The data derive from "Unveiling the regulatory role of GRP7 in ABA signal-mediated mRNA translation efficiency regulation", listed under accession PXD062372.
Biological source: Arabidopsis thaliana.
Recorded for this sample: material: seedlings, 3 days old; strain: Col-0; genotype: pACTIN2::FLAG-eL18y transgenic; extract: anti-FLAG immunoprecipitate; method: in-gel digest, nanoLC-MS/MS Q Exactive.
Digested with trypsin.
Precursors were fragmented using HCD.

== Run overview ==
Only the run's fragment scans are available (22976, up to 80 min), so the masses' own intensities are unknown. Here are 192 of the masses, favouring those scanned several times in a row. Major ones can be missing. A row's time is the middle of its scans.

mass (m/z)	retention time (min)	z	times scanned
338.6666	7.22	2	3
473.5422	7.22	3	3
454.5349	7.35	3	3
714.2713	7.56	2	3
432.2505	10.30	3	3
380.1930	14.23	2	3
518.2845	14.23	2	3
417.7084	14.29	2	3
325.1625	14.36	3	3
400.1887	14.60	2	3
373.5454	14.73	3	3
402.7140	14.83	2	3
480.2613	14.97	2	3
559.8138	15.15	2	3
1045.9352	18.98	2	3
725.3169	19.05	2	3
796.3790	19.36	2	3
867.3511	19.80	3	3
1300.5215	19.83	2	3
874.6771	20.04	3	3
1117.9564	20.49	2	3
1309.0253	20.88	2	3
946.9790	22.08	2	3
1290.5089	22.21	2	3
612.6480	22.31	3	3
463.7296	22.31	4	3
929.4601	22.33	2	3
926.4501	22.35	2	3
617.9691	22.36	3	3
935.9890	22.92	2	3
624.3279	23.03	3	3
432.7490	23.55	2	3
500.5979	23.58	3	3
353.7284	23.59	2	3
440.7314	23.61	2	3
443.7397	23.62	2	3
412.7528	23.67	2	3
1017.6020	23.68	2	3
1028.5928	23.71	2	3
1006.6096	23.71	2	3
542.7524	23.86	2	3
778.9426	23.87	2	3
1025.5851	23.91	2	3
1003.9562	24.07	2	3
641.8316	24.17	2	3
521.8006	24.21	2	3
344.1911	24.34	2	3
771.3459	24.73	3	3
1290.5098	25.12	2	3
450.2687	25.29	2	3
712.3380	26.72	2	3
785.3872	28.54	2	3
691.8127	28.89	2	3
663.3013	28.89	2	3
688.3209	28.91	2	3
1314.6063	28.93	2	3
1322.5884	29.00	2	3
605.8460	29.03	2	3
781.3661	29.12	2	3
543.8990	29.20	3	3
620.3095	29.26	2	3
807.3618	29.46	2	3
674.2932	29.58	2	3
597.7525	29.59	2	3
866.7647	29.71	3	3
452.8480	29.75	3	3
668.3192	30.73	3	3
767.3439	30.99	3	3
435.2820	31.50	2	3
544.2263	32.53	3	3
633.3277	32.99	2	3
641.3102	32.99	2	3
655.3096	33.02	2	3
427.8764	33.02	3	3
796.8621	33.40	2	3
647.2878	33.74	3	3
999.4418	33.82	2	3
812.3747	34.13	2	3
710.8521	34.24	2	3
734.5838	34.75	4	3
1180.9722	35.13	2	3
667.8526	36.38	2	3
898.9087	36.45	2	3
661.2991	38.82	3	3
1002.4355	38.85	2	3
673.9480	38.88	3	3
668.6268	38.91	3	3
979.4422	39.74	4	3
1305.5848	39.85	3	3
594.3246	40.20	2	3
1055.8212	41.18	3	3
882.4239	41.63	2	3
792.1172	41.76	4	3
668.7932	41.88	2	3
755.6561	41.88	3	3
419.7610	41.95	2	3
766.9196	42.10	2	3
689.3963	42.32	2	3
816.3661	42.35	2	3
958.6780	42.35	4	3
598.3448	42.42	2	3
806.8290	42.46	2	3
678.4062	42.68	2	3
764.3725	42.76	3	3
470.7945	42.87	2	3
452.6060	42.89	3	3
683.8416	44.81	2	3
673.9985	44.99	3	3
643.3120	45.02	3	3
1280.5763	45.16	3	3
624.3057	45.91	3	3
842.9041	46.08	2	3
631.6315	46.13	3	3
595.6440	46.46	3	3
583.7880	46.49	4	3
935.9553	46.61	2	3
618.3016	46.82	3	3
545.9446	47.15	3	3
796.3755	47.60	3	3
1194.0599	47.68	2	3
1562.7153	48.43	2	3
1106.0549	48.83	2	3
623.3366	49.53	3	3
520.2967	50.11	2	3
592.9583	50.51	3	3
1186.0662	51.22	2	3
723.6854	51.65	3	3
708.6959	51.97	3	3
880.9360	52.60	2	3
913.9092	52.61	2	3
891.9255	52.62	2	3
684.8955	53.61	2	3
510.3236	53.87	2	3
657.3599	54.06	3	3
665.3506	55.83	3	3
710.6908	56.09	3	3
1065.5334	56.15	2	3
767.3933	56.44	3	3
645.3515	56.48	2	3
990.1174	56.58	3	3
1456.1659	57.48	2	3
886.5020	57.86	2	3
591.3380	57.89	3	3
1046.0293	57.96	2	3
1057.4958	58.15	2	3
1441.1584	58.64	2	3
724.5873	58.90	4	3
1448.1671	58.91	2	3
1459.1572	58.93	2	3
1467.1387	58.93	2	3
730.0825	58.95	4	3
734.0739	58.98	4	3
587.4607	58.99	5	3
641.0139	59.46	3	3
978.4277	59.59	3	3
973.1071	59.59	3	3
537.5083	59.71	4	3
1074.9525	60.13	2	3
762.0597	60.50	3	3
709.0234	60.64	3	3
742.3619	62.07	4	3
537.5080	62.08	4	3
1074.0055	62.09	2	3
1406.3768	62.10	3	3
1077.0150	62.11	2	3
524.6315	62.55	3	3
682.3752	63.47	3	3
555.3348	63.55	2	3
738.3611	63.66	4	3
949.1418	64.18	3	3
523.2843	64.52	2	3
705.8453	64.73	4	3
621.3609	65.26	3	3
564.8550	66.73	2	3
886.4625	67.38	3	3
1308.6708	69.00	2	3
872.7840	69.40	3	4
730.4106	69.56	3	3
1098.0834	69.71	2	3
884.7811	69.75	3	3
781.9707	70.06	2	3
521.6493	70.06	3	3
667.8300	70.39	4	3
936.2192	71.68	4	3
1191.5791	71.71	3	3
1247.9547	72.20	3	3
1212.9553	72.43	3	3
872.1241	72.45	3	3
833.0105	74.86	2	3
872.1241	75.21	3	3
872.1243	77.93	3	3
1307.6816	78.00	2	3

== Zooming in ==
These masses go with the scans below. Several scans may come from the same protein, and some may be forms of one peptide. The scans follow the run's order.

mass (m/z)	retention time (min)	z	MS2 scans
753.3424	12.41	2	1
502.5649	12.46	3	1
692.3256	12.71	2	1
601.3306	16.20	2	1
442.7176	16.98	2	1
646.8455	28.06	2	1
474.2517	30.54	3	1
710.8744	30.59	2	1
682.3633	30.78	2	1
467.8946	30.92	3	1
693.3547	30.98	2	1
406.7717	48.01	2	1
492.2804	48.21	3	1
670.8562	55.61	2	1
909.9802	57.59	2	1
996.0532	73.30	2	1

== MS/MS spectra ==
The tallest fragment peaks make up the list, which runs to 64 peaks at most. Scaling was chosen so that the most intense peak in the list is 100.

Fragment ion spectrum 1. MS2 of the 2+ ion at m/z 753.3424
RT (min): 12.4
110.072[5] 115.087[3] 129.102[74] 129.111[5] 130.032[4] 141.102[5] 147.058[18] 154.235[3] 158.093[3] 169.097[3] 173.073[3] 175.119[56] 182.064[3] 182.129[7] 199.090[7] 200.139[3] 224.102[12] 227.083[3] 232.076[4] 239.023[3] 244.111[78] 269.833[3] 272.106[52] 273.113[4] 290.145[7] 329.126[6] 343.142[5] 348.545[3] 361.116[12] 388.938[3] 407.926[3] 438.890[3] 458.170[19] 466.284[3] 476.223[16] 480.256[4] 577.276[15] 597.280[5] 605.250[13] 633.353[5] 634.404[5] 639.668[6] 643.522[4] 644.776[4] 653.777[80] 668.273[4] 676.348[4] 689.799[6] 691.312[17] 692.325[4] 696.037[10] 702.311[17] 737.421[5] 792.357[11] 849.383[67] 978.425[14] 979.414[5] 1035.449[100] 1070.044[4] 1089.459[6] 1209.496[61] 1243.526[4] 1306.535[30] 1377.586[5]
Best hit: KAPC[Propionamide]GEGTNTWDR (strong, 90%)
From: Small ribosomal subunit protein uS10z/uS10x (RPS20A, P49200) (or a close relative)
Annotated peaks: 175.119 [y1+] | 290.145 [y2+] | 476.223 [y3+] | 577.276 [y4+] | 691.312 [y5+] | 792.357 [y6+] | 849.383 [y7+] | 978.425 [y8+] | 1035.449 [y9+] | 1209.496 [y10+] | 605.250 [y10++] | 1306.535 [y11+] | 653.777 [y11++] | 1377.586 [y12+] | 200.139 [b2+] | 158.093 [y1-NH3+] | 644.776 [y11-H2O++] | 182.129 [b2-H2O+] | 141.102 [AP-CO internal] | 169.097 [AP internal] | 232.076 [C[Propionamide]G internal] | 244.111 [PC[Propionamide]-CO internal] | 272.106 [PC[Propionamide] internal] | 329.126 [PC[Propionamide]G internal] | 343.142 [APC[Propionamide] internal] | 361.116 [C[Propionamide]GE internal] | 458.170 [PC[Propionamide]GE internal]

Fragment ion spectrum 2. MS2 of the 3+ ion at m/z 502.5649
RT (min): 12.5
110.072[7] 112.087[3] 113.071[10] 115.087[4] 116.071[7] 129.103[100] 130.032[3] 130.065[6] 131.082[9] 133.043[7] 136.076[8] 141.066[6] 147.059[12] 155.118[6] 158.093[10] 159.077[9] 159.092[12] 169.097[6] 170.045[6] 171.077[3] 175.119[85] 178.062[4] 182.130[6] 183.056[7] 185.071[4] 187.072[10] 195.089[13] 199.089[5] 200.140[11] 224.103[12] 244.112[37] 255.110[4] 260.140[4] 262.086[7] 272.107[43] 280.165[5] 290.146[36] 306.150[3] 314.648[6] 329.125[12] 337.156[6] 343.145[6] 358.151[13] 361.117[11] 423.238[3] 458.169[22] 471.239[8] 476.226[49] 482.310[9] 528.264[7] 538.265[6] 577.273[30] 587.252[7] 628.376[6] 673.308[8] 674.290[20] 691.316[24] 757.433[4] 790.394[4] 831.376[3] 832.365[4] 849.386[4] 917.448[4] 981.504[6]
Same neutral mass as scan 1, in a different charge state and at about the same time. Recurring here: that scan's b2+, y1+, y2+, y3+, y4+, y5+ and y7+.
Best hit: KAPC[Propionamide]GEGTNTWDR (moderate, 75%); alternatively something unlisted (very weak, 25%)
From: Small ribosomal subunit protein uS10z/uS10x (RPS20A, P49200) (or a close relative), if the peptide is right
Annotated peaks: 175.119 [y1+] | 290.146 [y2+] | 476.226 [y3+] | 577.273 [y4+] | 691.316 [y5+] | 849.386 [y7+] | 200.140 [b2+] | 471.239 [b4+] | 528.264 [b5+] | 158.093 [y1-NH3+] | 673.308 [y5-H2O+] | 674.290 [y5-NH3+] | 337.156 [y5-H2O++] | 831.376 [y7-H2O+] | 832.365 [y7-NH3+] | 182.130 [b2-H2O+] | 280.165 [b3-NH3+] | 131.082 [GT-CO internal] | 141.066 [GT-H2O internal] | 159.077 [GT internal] | 169.097 [AP internal] | 187.072 [GE internal] | 244.112 [PC[Propionamide]-CO internal] | 272.107 [PC[Propionamide] internal] | 343.145 [APC[Propionamide] internal] | 361.117 [C[Propionamide]GE internal] | 458.169 [PC[Propionamide]GE internal] | 112.087 [immonium R-NH3] | 159.092 [immonium W]

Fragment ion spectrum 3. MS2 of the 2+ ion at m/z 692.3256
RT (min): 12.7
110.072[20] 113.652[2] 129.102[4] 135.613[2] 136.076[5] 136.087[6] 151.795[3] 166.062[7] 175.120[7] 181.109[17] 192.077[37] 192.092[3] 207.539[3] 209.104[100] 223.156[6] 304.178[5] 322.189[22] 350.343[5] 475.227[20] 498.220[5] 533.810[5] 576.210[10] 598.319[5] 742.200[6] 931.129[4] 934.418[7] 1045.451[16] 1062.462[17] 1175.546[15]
Best hit: AHIQMVNDNGER (strong, 90%)
From: 12S seed storage protein CRB (CRB, P15456)
Annotated peaks: 175.120 [y1+] | 475.227 [y4+] | 934.418 [y8+] | 1062.462 [y9+] | 1175.546 [y10+] | 209.104 [b2+] | 322.189 [b3+] | 1045.451 [y9-NH3+] | 304.178 [b3-H2O+] | 181.109 [a2+] | 110.072 [immonium H]

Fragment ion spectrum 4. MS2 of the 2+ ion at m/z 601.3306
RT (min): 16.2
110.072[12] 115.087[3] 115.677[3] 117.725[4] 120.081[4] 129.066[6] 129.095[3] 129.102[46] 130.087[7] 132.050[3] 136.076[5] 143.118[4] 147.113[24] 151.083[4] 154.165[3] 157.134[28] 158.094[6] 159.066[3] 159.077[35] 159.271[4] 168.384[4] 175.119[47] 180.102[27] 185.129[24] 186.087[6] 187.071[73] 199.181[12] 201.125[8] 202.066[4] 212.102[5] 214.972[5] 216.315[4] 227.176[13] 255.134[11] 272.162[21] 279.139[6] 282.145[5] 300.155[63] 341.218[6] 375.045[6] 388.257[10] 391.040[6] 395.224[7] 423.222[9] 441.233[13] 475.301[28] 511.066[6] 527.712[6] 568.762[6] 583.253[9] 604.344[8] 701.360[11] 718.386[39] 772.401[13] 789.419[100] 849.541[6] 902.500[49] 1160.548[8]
Best hit: DALLANEATKR (very strong, 99%)
From: Annexin D1 (ANN1, Q9SYT0)
Annotated peaks: 175.119 [y1+] | 475.301 [y4+] | 604.344 [y5+] | 718.386 [y6+] | 789.419 [y7+] | 902.500 [y8+] | 187.071 [b2+] | 300.155 [b3+] | 158.094 [y1-NH3+] | 701.360 [y6-NH3+] | 772.401 [y7-NH3+] | 282.145 [b3-H2O+] | 395.224 [b4-H2O+] | 159.077 [a2+] | 272.162 [a3+] | 157.134 [AL-CO internal] | 185.129 [AL internal] | 186.087 [AN internal] | 199.181 [LL-CO internal] | 227.176 [LL internal]

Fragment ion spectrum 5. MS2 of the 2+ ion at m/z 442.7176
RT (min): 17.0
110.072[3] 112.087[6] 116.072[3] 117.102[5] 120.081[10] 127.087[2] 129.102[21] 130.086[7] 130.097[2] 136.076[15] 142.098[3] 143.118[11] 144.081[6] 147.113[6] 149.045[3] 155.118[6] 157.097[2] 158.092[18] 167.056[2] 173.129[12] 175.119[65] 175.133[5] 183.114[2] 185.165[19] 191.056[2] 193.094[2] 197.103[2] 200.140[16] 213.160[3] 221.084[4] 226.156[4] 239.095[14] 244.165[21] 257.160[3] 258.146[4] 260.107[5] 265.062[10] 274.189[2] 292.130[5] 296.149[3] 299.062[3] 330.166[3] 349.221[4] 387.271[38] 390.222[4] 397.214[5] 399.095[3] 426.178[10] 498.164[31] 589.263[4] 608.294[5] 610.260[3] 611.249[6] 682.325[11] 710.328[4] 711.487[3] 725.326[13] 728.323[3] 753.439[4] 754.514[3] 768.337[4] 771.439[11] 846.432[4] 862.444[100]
Best hit: VC[Carbamidomethyl]TDLVR, carrying a sodium ion in place of a proton (+21.982 Da) at an undetermined site (strong, 90%)
From: Small ribosomal subunit protein uS10z/uS10x (RPS20A, P49200) (or a close relative)
Annotated peaks: 175.119 [y1+] | 274.189 [y2+] | 387.271 [y3+] | 260.107 [b2+] | 498.164 [b4+] | 611.249 [b5+] | 158.092 [y1-NH3+] | 257.160 [y2-NH3+] | 608.294 [y5-NH3+] | 768.337 [y6-NH3+] | 399.095 [C[Carbamidomethyl]TD[Cation:Na] internal] | 112.087 [immonium R-NH3]

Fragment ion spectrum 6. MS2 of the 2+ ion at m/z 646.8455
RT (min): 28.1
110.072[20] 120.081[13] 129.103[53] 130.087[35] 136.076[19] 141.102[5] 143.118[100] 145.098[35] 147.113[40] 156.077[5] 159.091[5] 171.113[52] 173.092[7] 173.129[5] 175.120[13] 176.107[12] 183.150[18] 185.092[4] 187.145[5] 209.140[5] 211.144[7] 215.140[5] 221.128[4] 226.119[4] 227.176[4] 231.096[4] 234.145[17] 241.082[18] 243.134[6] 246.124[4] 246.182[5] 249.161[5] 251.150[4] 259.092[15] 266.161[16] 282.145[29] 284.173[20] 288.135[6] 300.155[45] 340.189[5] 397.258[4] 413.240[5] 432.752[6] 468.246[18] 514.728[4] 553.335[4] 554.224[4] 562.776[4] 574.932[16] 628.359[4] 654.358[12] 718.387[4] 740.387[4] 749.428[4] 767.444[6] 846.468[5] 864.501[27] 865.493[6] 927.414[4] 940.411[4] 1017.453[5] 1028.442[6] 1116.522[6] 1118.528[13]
Best hit: GLEEPLEQIHK (very strong, 99%)
From: Small ribosomal subunit protein uS10z/uS10x (RPS20A, P49200)
Annotated peaks: 147.113 [y1+] | 284.173 [y2+] | 397.258 [y3+] | 654.358 [y5+] | 767.444 [y6+] | 864.501 [y7+] | 432.752 [y7++] | 171.113 [b2+] | 300.155 [b3+] | 129.103 [y1-H2O+] | 130.087 [y1-NH3+] | 266.161 [y2-H2O+] | 749.428 [y6-H2O+] | 282.145 [b3-H2O+] | 143.118 [a2+] | 183.150 [PL-CO internal] | 211.144 [PL internal] | 215.140 [LE-CO internal] | 231.096 [EE-CO internal] | 241.082 [EE-H2O internal] | 243.134 [LE internal] | 251.150 [IH internal] | 259.092 [EE internal] | 340.189 [EPL internal] | 468.246 [PLEQ internal] | 718.387 [PLEQIH internal] | 110.072 [immonium H]

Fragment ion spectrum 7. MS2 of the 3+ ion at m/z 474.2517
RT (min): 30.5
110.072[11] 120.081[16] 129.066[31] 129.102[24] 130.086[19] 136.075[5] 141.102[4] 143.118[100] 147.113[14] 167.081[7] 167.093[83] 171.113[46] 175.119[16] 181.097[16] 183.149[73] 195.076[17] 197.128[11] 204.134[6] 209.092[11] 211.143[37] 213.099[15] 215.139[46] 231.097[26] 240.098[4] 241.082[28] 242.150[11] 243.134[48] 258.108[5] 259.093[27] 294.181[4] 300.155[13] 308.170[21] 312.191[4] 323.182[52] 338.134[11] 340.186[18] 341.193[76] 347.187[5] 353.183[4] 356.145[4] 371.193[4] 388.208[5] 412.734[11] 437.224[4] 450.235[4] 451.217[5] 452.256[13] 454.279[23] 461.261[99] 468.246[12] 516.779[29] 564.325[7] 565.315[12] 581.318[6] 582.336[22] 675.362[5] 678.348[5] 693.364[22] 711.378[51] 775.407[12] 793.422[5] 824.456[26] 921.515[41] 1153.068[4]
Best hit: AGLEEPLEQIH[Carbamidomethyl]K (moderate, 75%); alternatively something unlisted (very weak, 25%)
From: Small ribosomal subunit protein uS10z/uS10x (RPS20A, P49200), if the peptide is right
Annotated peaks: 147.113 [y1+] | 341.193 [y2+] | 454.279 [y3+] | 582.336 [y4+] | 711.378 [y5+] | 824.456 [y6+] | 412.734 [y6++] | 921.515 [y7+] | 461.261 [y7++] | 675.362 [y11++] | 129.066 [b2+] | 242.150 [b3+] | 371.193 [b4+] | 129.102 [y1-H2O+] | 130.086 [y1-NH3+] | 323.182 [y2-H2O+] | 564.325 [y4-H2O+] | 565.315 [y4-NH3+] | 693.364 [y5-H2O+] | 347.187 [y5-H2O++] | 452.256 [y7-H2O++] | 516.779 [y8-H2O++] | 353.183 [b4-H2O+] | 468.246 [precursor-H2O+++] | 300.155 [GLE internal] | 338.134 [EEP-H2O internal] | 340.186 [EPL internal] | 356.145 [EEP internal] | 775.407 [PLEQIH[Carbamidomethyl] internal] | 110.072 [immonium H]

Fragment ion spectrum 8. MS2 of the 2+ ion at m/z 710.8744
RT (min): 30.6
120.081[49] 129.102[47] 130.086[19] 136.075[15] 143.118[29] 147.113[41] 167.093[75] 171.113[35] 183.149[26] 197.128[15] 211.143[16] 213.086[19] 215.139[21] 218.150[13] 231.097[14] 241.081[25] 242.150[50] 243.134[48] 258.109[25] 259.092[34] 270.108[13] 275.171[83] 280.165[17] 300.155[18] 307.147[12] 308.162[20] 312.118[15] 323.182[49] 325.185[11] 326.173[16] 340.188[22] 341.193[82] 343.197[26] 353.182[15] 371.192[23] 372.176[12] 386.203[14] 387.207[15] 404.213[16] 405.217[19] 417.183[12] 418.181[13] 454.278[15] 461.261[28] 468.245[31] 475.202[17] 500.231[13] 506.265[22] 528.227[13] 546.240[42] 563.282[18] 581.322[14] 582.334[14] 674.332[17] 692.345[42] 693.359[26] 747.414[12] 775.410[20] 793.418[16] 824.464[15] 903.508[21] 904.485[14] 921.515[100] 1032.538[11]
Best hit: AGLEEPLEQIH[Carbamidomethyl]K (strong, 90%)
From: Small ribosomal subunit protein uS10z/uS10x (RPS20A, P49200)
Annotated peaks: 147.113 [y1+] | 341.193 [y2+] | 454.278 [y3+] | 582.334 [y4+] | 824.464 [y6+] | 921.515 [y7+] | 461.261 [y7++] | 242.150 [b3+] | 371.192 [b4+] | 500.231 [b5+] | 129.102 [y1-H2O+] | 130.086 [y1-NH3+] | 323.182 [y2-H2O+] | 903.508 [y7-H2O+] | 904.485 [y7-NH3+] | 1032.538 [y8-H2O+] | 353.182 [b4-H2O+] | 343.197 [a4+] | 300.155 [GLE internal] | 340.188 [EPL internal] | 372.176 [LEE internal] | 468.245 [PLEQ internal] | 775.410 [PLEQIH[Carbamidomethyl] internal]

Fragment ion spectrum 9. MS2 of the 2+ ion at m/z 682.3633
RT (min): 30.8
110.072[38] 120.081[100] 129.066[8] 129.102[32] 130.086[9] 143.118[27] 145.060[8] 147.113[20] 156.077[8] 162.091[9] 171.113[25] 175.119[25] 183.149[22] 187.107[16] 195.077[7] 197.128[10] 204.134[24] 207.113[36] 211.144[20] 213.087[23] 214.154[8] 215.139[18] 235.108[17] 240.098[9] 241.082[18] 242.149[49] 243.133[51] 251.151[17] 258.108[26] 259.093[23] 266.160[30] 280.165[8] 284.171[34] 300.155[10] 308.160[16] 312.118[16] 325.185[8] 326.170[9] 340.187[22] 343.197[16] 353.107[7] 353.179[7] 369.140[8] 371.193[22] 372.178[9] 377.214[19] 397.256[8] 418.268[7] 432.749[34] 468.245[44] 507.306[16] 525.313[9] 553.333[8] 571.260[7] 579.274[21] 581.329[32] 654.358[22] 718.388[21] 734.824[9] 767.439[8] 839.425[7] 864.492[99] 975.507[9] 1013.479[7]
Relative to scan 8, the neutral mass is about 57.02 Da lighter. Recurring here: that scan's b3+, b4+ and y1+. Shifted by that mass: that scan's y2+ to 284.171, y3+ to 397.256, y4+ to 525.313, y6+ to 767.439, y7+ to 864.492.
Best hit: AGLEEPLEQIHK (very strong, 99%)
From: Small ribosomal subunit protein uS10z/uS10x (RPS20A, P49200)
Annotated peaks: 147.113 [y1+] | 284.171 [y2+] | 397.256 [y3+] | 525.313 [y4+] | 654.358 [y5+] | 767.439 [y6+] | 864.492 [y7+] | 432.749 [y7++] | 129.066 [b2+] | 242.149 [b3+] | 371.193 [b4+] | 129.102 [y1-H2O+] | 130.086 [y1-NH3+] | 266.160 [y2-H2O+] | 507.306 [y4-H2O+] | 353.179 [b4-H2O+] | 579.274 [b6-H2O+] | 214.154 [a3+] | 343.197 [a4+] | 300.155 [GLE internal] | 340.187 [EPL internal] | 372.178 [LEE internal] | 468.245 [PLEQ internal] | 581.329 [PLEQI internal] | 718.388 [PLEQIH internal] | 110.072 [immonium H]

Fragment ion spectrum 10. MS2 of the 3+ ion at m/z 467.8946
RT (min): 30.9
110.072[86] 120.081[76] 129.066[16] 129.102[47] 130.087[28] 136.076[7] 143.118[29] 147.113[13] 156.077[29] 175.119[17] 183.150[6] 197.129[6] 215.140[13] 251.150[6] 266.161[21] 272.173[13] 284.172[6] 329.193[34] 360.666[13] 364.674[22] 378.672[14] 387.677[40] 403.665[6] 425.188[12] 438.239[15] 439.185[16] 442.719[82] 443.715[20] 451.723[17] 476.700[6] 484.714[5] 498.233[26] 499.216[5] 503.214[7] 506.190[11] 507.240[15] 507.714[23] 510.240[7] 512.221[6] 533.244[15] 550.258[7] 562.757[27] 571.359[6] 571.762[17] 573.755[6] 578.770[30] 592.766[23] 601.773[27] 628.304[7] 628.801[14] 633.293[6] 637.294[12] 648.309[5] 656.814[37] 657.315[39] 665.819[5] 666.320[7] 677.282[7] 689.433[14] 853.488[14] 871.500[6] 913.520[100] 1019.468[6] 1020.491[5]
Best hit: AGLEEPLEQIHK, carrying a calcium ion in place of two protons (+37.947 Da) at an undetermined site (weak, 40%); alternatively something unlisted (weak, 60%)
From: Small ribosomal subunit protein uS10z/uS10x (RPS20A, P49200), if the peptide is right
Annotated peaks: 147.113 [y1+] | 284.172 [y2+] | 665.819 [y11++] | 129.066 [b2+] | 129.102 [y1-H2O+] | 130.087 [y1-NH3+] | 266.161 [y2-H2O+] | 571.762 [y9-H2O++] | 628.304 [y10-H2O++] | 628.801 [y10-NH3++] | 656.814 [y11-H2O++] | 657.315 [y11-NH3++] | 110.072 [immonium H] | 666.320 [y11++ 13C]

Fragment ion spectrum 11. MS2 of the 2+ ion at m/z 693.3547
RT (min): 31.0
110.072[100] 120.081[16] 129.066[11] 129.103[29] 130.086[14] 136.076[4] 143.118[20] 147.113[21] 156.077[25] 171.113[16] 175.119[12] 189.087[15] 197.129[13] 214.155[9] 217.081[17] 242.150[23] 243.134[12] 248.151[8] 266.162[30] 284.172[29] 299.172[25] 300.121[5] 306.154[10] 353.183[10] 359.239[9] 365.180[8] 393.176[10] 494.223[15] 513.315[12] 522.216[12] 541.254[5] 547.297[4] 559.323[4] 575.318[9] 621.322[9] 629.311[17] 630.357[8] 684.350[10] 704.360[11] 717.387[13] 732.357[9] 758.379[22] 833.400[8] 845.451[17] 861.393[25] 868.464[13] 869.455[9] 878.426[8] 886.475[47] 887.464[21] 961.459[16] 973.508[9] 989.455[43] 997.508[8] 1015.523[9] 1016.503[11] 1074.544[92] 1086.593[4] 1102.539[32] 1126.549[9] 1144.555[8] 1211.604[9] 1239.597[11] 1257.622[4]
Against scan 9, this peptide measures about 21.98 Da heavier. Recurring here: scan 9's b2+, b3+, y1+ and y2+.
Best hit: AGLEEPLEQIHK with a sodium ion in place of a proton (+21.982 Da) (unlocalised) (strong, 90%)
From: Small ribosomal subunit protein uS10z/uS10x (RPS20A, P49200)
Annotated peaks: 147.113 [y1+] | 284.172 [y2+] | 1015.523 [y8+] | 1144.555 [y9+] | 129.066 [b2+] | 242.150 [b3+] | 522.216 [b5+] | 732.357 [b7+] | 861.393 [b8+] | 989.455 [b9+] | 1102.539 [b10+] | 1239.597 [b11+] | 129.103 [y1-H2O+] | 130.086 [y1-NH3+] | 266.162 [y2-H2O+] | 997.508 [y8-H2O+] | 1126.549 [y9-H2O+] | 353.183 [b4-H2O+] | 214.155 [a3+] | 494.223 [a5+] | 704.360 [a7+] | 833.400 [a8+] | 961.459 [a9+] | 1074.544 [a10+] | 1211.604 [a11+] | 684.350 [precursor-H2O++] | 110.072 [immonium H]

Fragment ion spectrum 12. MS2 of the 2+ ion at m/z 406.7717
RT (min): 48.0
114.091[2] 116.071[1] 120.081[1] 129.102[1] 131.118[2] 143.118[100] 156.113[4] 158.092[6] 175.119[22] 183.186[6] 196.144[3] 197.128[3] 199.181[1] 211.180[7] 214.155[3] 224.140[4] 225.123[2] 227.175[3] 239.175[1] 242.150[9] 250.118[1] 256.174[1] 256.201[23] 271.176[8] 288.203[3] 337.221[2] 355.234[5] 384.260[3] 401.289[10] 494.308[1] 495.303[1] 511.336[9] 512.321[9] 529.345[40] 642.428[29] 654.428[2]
Best hit: LGLAVAIR (strong, 85%); alternatively something unlisted (very weak, 15%)
From: Putative acyl-coenzyme A oxidase 3.2, peroxisomal (ACX3.2, Q9LMI7)
Annotated peaks: 175.119 [y1+] | 288.203 [y2+] | 529.345 [y5+] | 642.428 [y6+] | 355.234 [b4+] | 158.092 [y1-NH3+] | 271.176 [y2-NH3+] | 512.321 [y5-NH3+] | 337.221 [b4-H2O+] | 143.118 [a2+] | 256.201 [a3+] | 242.150 [GLA internal]

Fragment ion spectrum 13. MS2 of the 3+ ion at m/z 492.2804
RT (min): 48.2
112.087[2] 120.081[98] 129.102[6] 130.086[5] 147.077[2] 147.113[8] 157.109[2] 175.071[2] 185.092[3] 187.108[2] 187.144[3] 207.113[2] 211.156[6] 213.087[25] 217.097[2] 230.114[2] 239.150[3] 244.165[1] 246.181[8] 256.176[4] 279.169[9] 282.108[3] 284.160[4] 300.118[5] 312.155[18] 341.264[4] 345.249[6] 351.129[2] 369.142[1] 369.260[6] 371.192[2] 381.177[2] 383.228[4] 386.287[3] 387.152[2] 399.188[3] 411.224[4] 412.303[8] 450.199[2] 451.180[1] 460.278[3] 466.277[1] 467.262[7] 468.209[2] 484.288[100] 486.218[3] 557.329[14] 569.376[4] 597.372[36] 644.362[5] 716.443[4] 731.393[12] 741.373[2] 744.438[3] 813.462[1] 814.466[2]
Best hit: RVIDLFSSPDVVK (very strong, 99%)
From: Small ribosomal subunit protein uS10z/uS10x (RPS20A, P49200) (or a close relative)
Annotated peaks: 147.113 [y1+] | 246.181 [y2+] | 345.249 [y3+] | 460.278 [y4+] | 557.329 [y5+] | 279.169 [y5++] | 644.362 [y6+] | 731.393 [y7+] | 256.176 [b2+] | 369.260 [b3+] | 484.288 [b4+] | 597.372 [b5+] | 744.438 [b6+] | 129.102 [y1-H2O+] | 130.086 [y1-NH3+] | 239.150 [b2-NH3+] | 120.081 [b2-NH3++] | 466.277 [b4-H2O+] | 467.262 [b4-NH3+] | 813.462 [b7-H2O+] | 341.264 [a3+] | 569.376 [a5+] | 716.443 [a6+] | 147.077 [SS-CO internal] | 175.071 [SS internal] | 185.092 [SP internal] | 213.087 [PD internal] | 282.108 [SPD-H2O internal] | 300.118 [SPD internal] | 312.155 [PDV internal] | 387.152 [SSPD internal] | 399.188 [SPDV internal] | 411.224 [PDVV internal] | 112.087 [immonium R-NH3]

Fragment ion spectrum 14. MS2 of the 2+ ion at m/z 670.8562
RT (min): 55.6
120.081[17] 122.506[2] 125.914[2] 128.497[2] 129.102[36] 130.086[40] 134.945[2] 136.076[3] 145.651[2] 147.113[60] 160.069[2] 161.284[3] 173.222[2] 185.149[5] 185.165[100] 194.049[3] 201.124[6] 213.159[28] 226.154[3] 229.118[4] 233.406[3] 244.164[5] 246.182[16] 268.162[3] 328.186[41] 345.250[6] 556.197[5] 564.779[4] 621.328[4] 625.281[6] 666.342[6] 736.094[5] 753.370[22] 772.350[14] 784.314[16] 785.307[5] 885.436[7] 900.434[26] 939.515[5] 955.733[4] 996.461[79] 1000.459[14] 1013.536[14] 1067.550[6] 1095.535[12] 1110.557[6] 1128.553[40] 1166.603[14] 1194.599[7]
Against scan 13, the neutral mass is about 134.12 Da lighter. Shared peaks include scan 13's y1+, y2+ and y3+.
Best hit: VIDLFSSPDVVK plus a sodium ion in place of a proton (+21.982 Da), site not determined (strong, 90%)
From: Small ribosomal subunit protein uS10z/uS10x (RPS20A, P49200) (or a close relative)
Annotated peaks: 147.113 [y1+] | 246.182 [y2+] | 345.250 [y3+] | 666.342 [y6+] | 753.370 [y7+] | 900.434 [y8+] | 1013.536 [y9+] | 1128.553 [y10+] | 564.779 [y10++] | 621.328 [y11++] | 213.159 [b2+] | 328.186 [b3+] | 996.461 [b9+] | 1095.535 [b10+] | 1194.599 [b11+] | 129.102 [y1-H2O+] | 130.086 [y1-NH3+] | 1110.557 [y10-H2O+] | 185.165 [a2+] | 1166.603 [a11+] | 201.124 [ID-CO internal] | 229.118 [ID internal] | 120.081 [immonium F]

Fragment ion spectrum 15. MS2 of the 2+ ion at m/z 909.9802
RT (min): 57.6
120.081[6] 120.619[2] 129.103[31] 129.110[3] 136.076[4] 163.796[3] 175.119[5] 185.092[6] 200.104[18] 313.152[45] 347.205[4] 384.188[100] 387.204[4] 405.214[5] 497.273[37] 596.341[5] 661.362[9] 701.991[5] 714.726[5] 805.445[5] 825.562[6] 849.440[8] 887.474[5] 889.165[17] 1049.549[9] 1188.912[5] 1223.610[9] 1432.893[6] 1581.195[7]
Best hit: [Acetyl]-AAQALVSSSLTSSVQTAR (very strong, 99%)
From: Photosystem I chlorophyll a/b-binding protein 3-1, chloroplastic (LHCA3, Q9SY97)
Annotated peaks: 175.119 [y1+] | 347.205 [y3+] | 661.362 [y6+] | 849.440 [y8+] | 185.092 [b2+] | 313.152 [b3+] | 384.188 [b4+] | 497.273 [b5+] | 596.341 [b6+] | 200.104 [AQ internal]

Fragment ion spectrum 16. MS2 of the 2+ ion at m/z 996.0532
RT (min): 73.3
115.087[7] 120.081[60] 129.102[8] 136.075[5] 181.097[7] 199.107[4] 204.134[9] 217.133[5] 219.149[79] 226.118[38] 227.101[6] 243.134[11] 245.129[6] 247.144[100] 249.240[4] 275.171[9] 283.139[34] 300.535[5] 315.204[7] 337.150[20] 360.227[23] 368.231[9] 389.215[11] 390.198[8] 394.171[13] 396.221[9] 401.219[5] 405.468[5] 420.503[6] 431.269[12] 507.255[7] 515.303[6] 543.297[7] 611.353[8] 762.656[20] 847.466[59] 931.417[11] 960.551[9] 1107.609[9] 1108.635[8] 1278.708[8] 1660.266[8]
Best hit: FVIEPQGLFLPTFLNAGK (strong, 90%)
From: 12S seed storage protein CRB (CRB, P15456)
Annotated peaks: 204.134 [y2+] | 275.171 [y3+] | 389.215 [y4+] | 847.466 [y8+] | 960.551 [y9+] | 1107.609 [y10+] | 247.144 [b2+] | 360.227 [b3+] | 129.102 [y1-H2O+] | 219.149 [a2+] | 181.097 [PT-H2O internal] | 199.107 [PT internal] | 226.118 [PQ internal] | 227.101 [EP internal] | 243.134 [IE internal] | 283.139 [PQG internal] | 396.221 [PQGL internal] | 120.081 [immonium F]

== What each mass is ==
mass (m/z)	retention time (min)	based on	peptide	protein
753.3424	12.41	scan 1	KAPC[Propionamide]GEGTNTWDR	RPS20A (or a close relative)
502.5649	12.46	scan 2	KAPC[Propionamide]GEGTNTWDR (uncertain)	RPS20A (or a close relative), if the peptide is right
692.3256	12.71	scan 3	AHIQMVNDNGER	CRB
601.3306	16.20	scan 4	DALLANEATKR	ANN1
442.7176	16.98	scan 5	VC[Carbamidomethyl]TDLVR plus a sodium ion in place of a proton (+21.982 Da), site not determined	RPS20A (or a close relative)
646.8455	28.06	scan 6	GLEEPLEQIHK	RPS20A
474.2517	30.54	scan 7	AGLEEPLEQIH[Carbamidomethyl]K (uncertain)	RPS20A, if the peptide is right
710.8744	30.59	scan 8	AGLEEPLEQIH[Carbamidomethyl]K	RPS20A
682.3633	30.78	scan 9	AGLEEPLEQIHK	RPS20A
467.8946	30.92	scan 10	AGLEEPLEQIHK with a calcium ion in place of two protons (+37.947 Da) (unlocalised) (only a guess)	RPS20A, if the peptide is right
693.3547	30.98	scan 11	AGLEEPLEQIHK with a sodium ion in place of a proton (+21.982 Da); the site is not settled	RPS20A
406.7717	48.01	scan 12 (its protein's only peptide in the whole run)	LGLAVAIR	ACX3.2 (rests on one peptide)
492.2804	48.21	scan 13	RVIDLFSSPDVVK	RPS20A (or a close relative)
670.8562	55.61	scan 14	VIDLFSSPDVVK and a sodium ion in place of a proton (+21.982 Da), position not fixed by the fragments	RPS20A (or a close relative)
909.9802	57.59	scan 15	[Acetyl]-AAQALVSSSLTSSVQTAR	LHCA3
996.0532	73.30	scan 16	FVIEPQGLFLPTFLNAGK	CRB

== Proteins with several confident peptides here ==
- Scans 1, 5, 6, 8, 9, 11, 13 and 14: 6 peptides of Small ribosomal subunit protein uS10z/uS10x (RPS20A, P49200). These scans cover residues 13-24, 40-46, 72-84 and 92-104 of its 124 residues. 4 of the peptides could also come from a close relative. Scans 2, 7 and 10 may belong here too.
- Scans 3 and 16: 2 peptides of 12S seed storage protein CRB (CRB, P15456). These scans cover residues 71-88 and 348-359 of its 455 residues.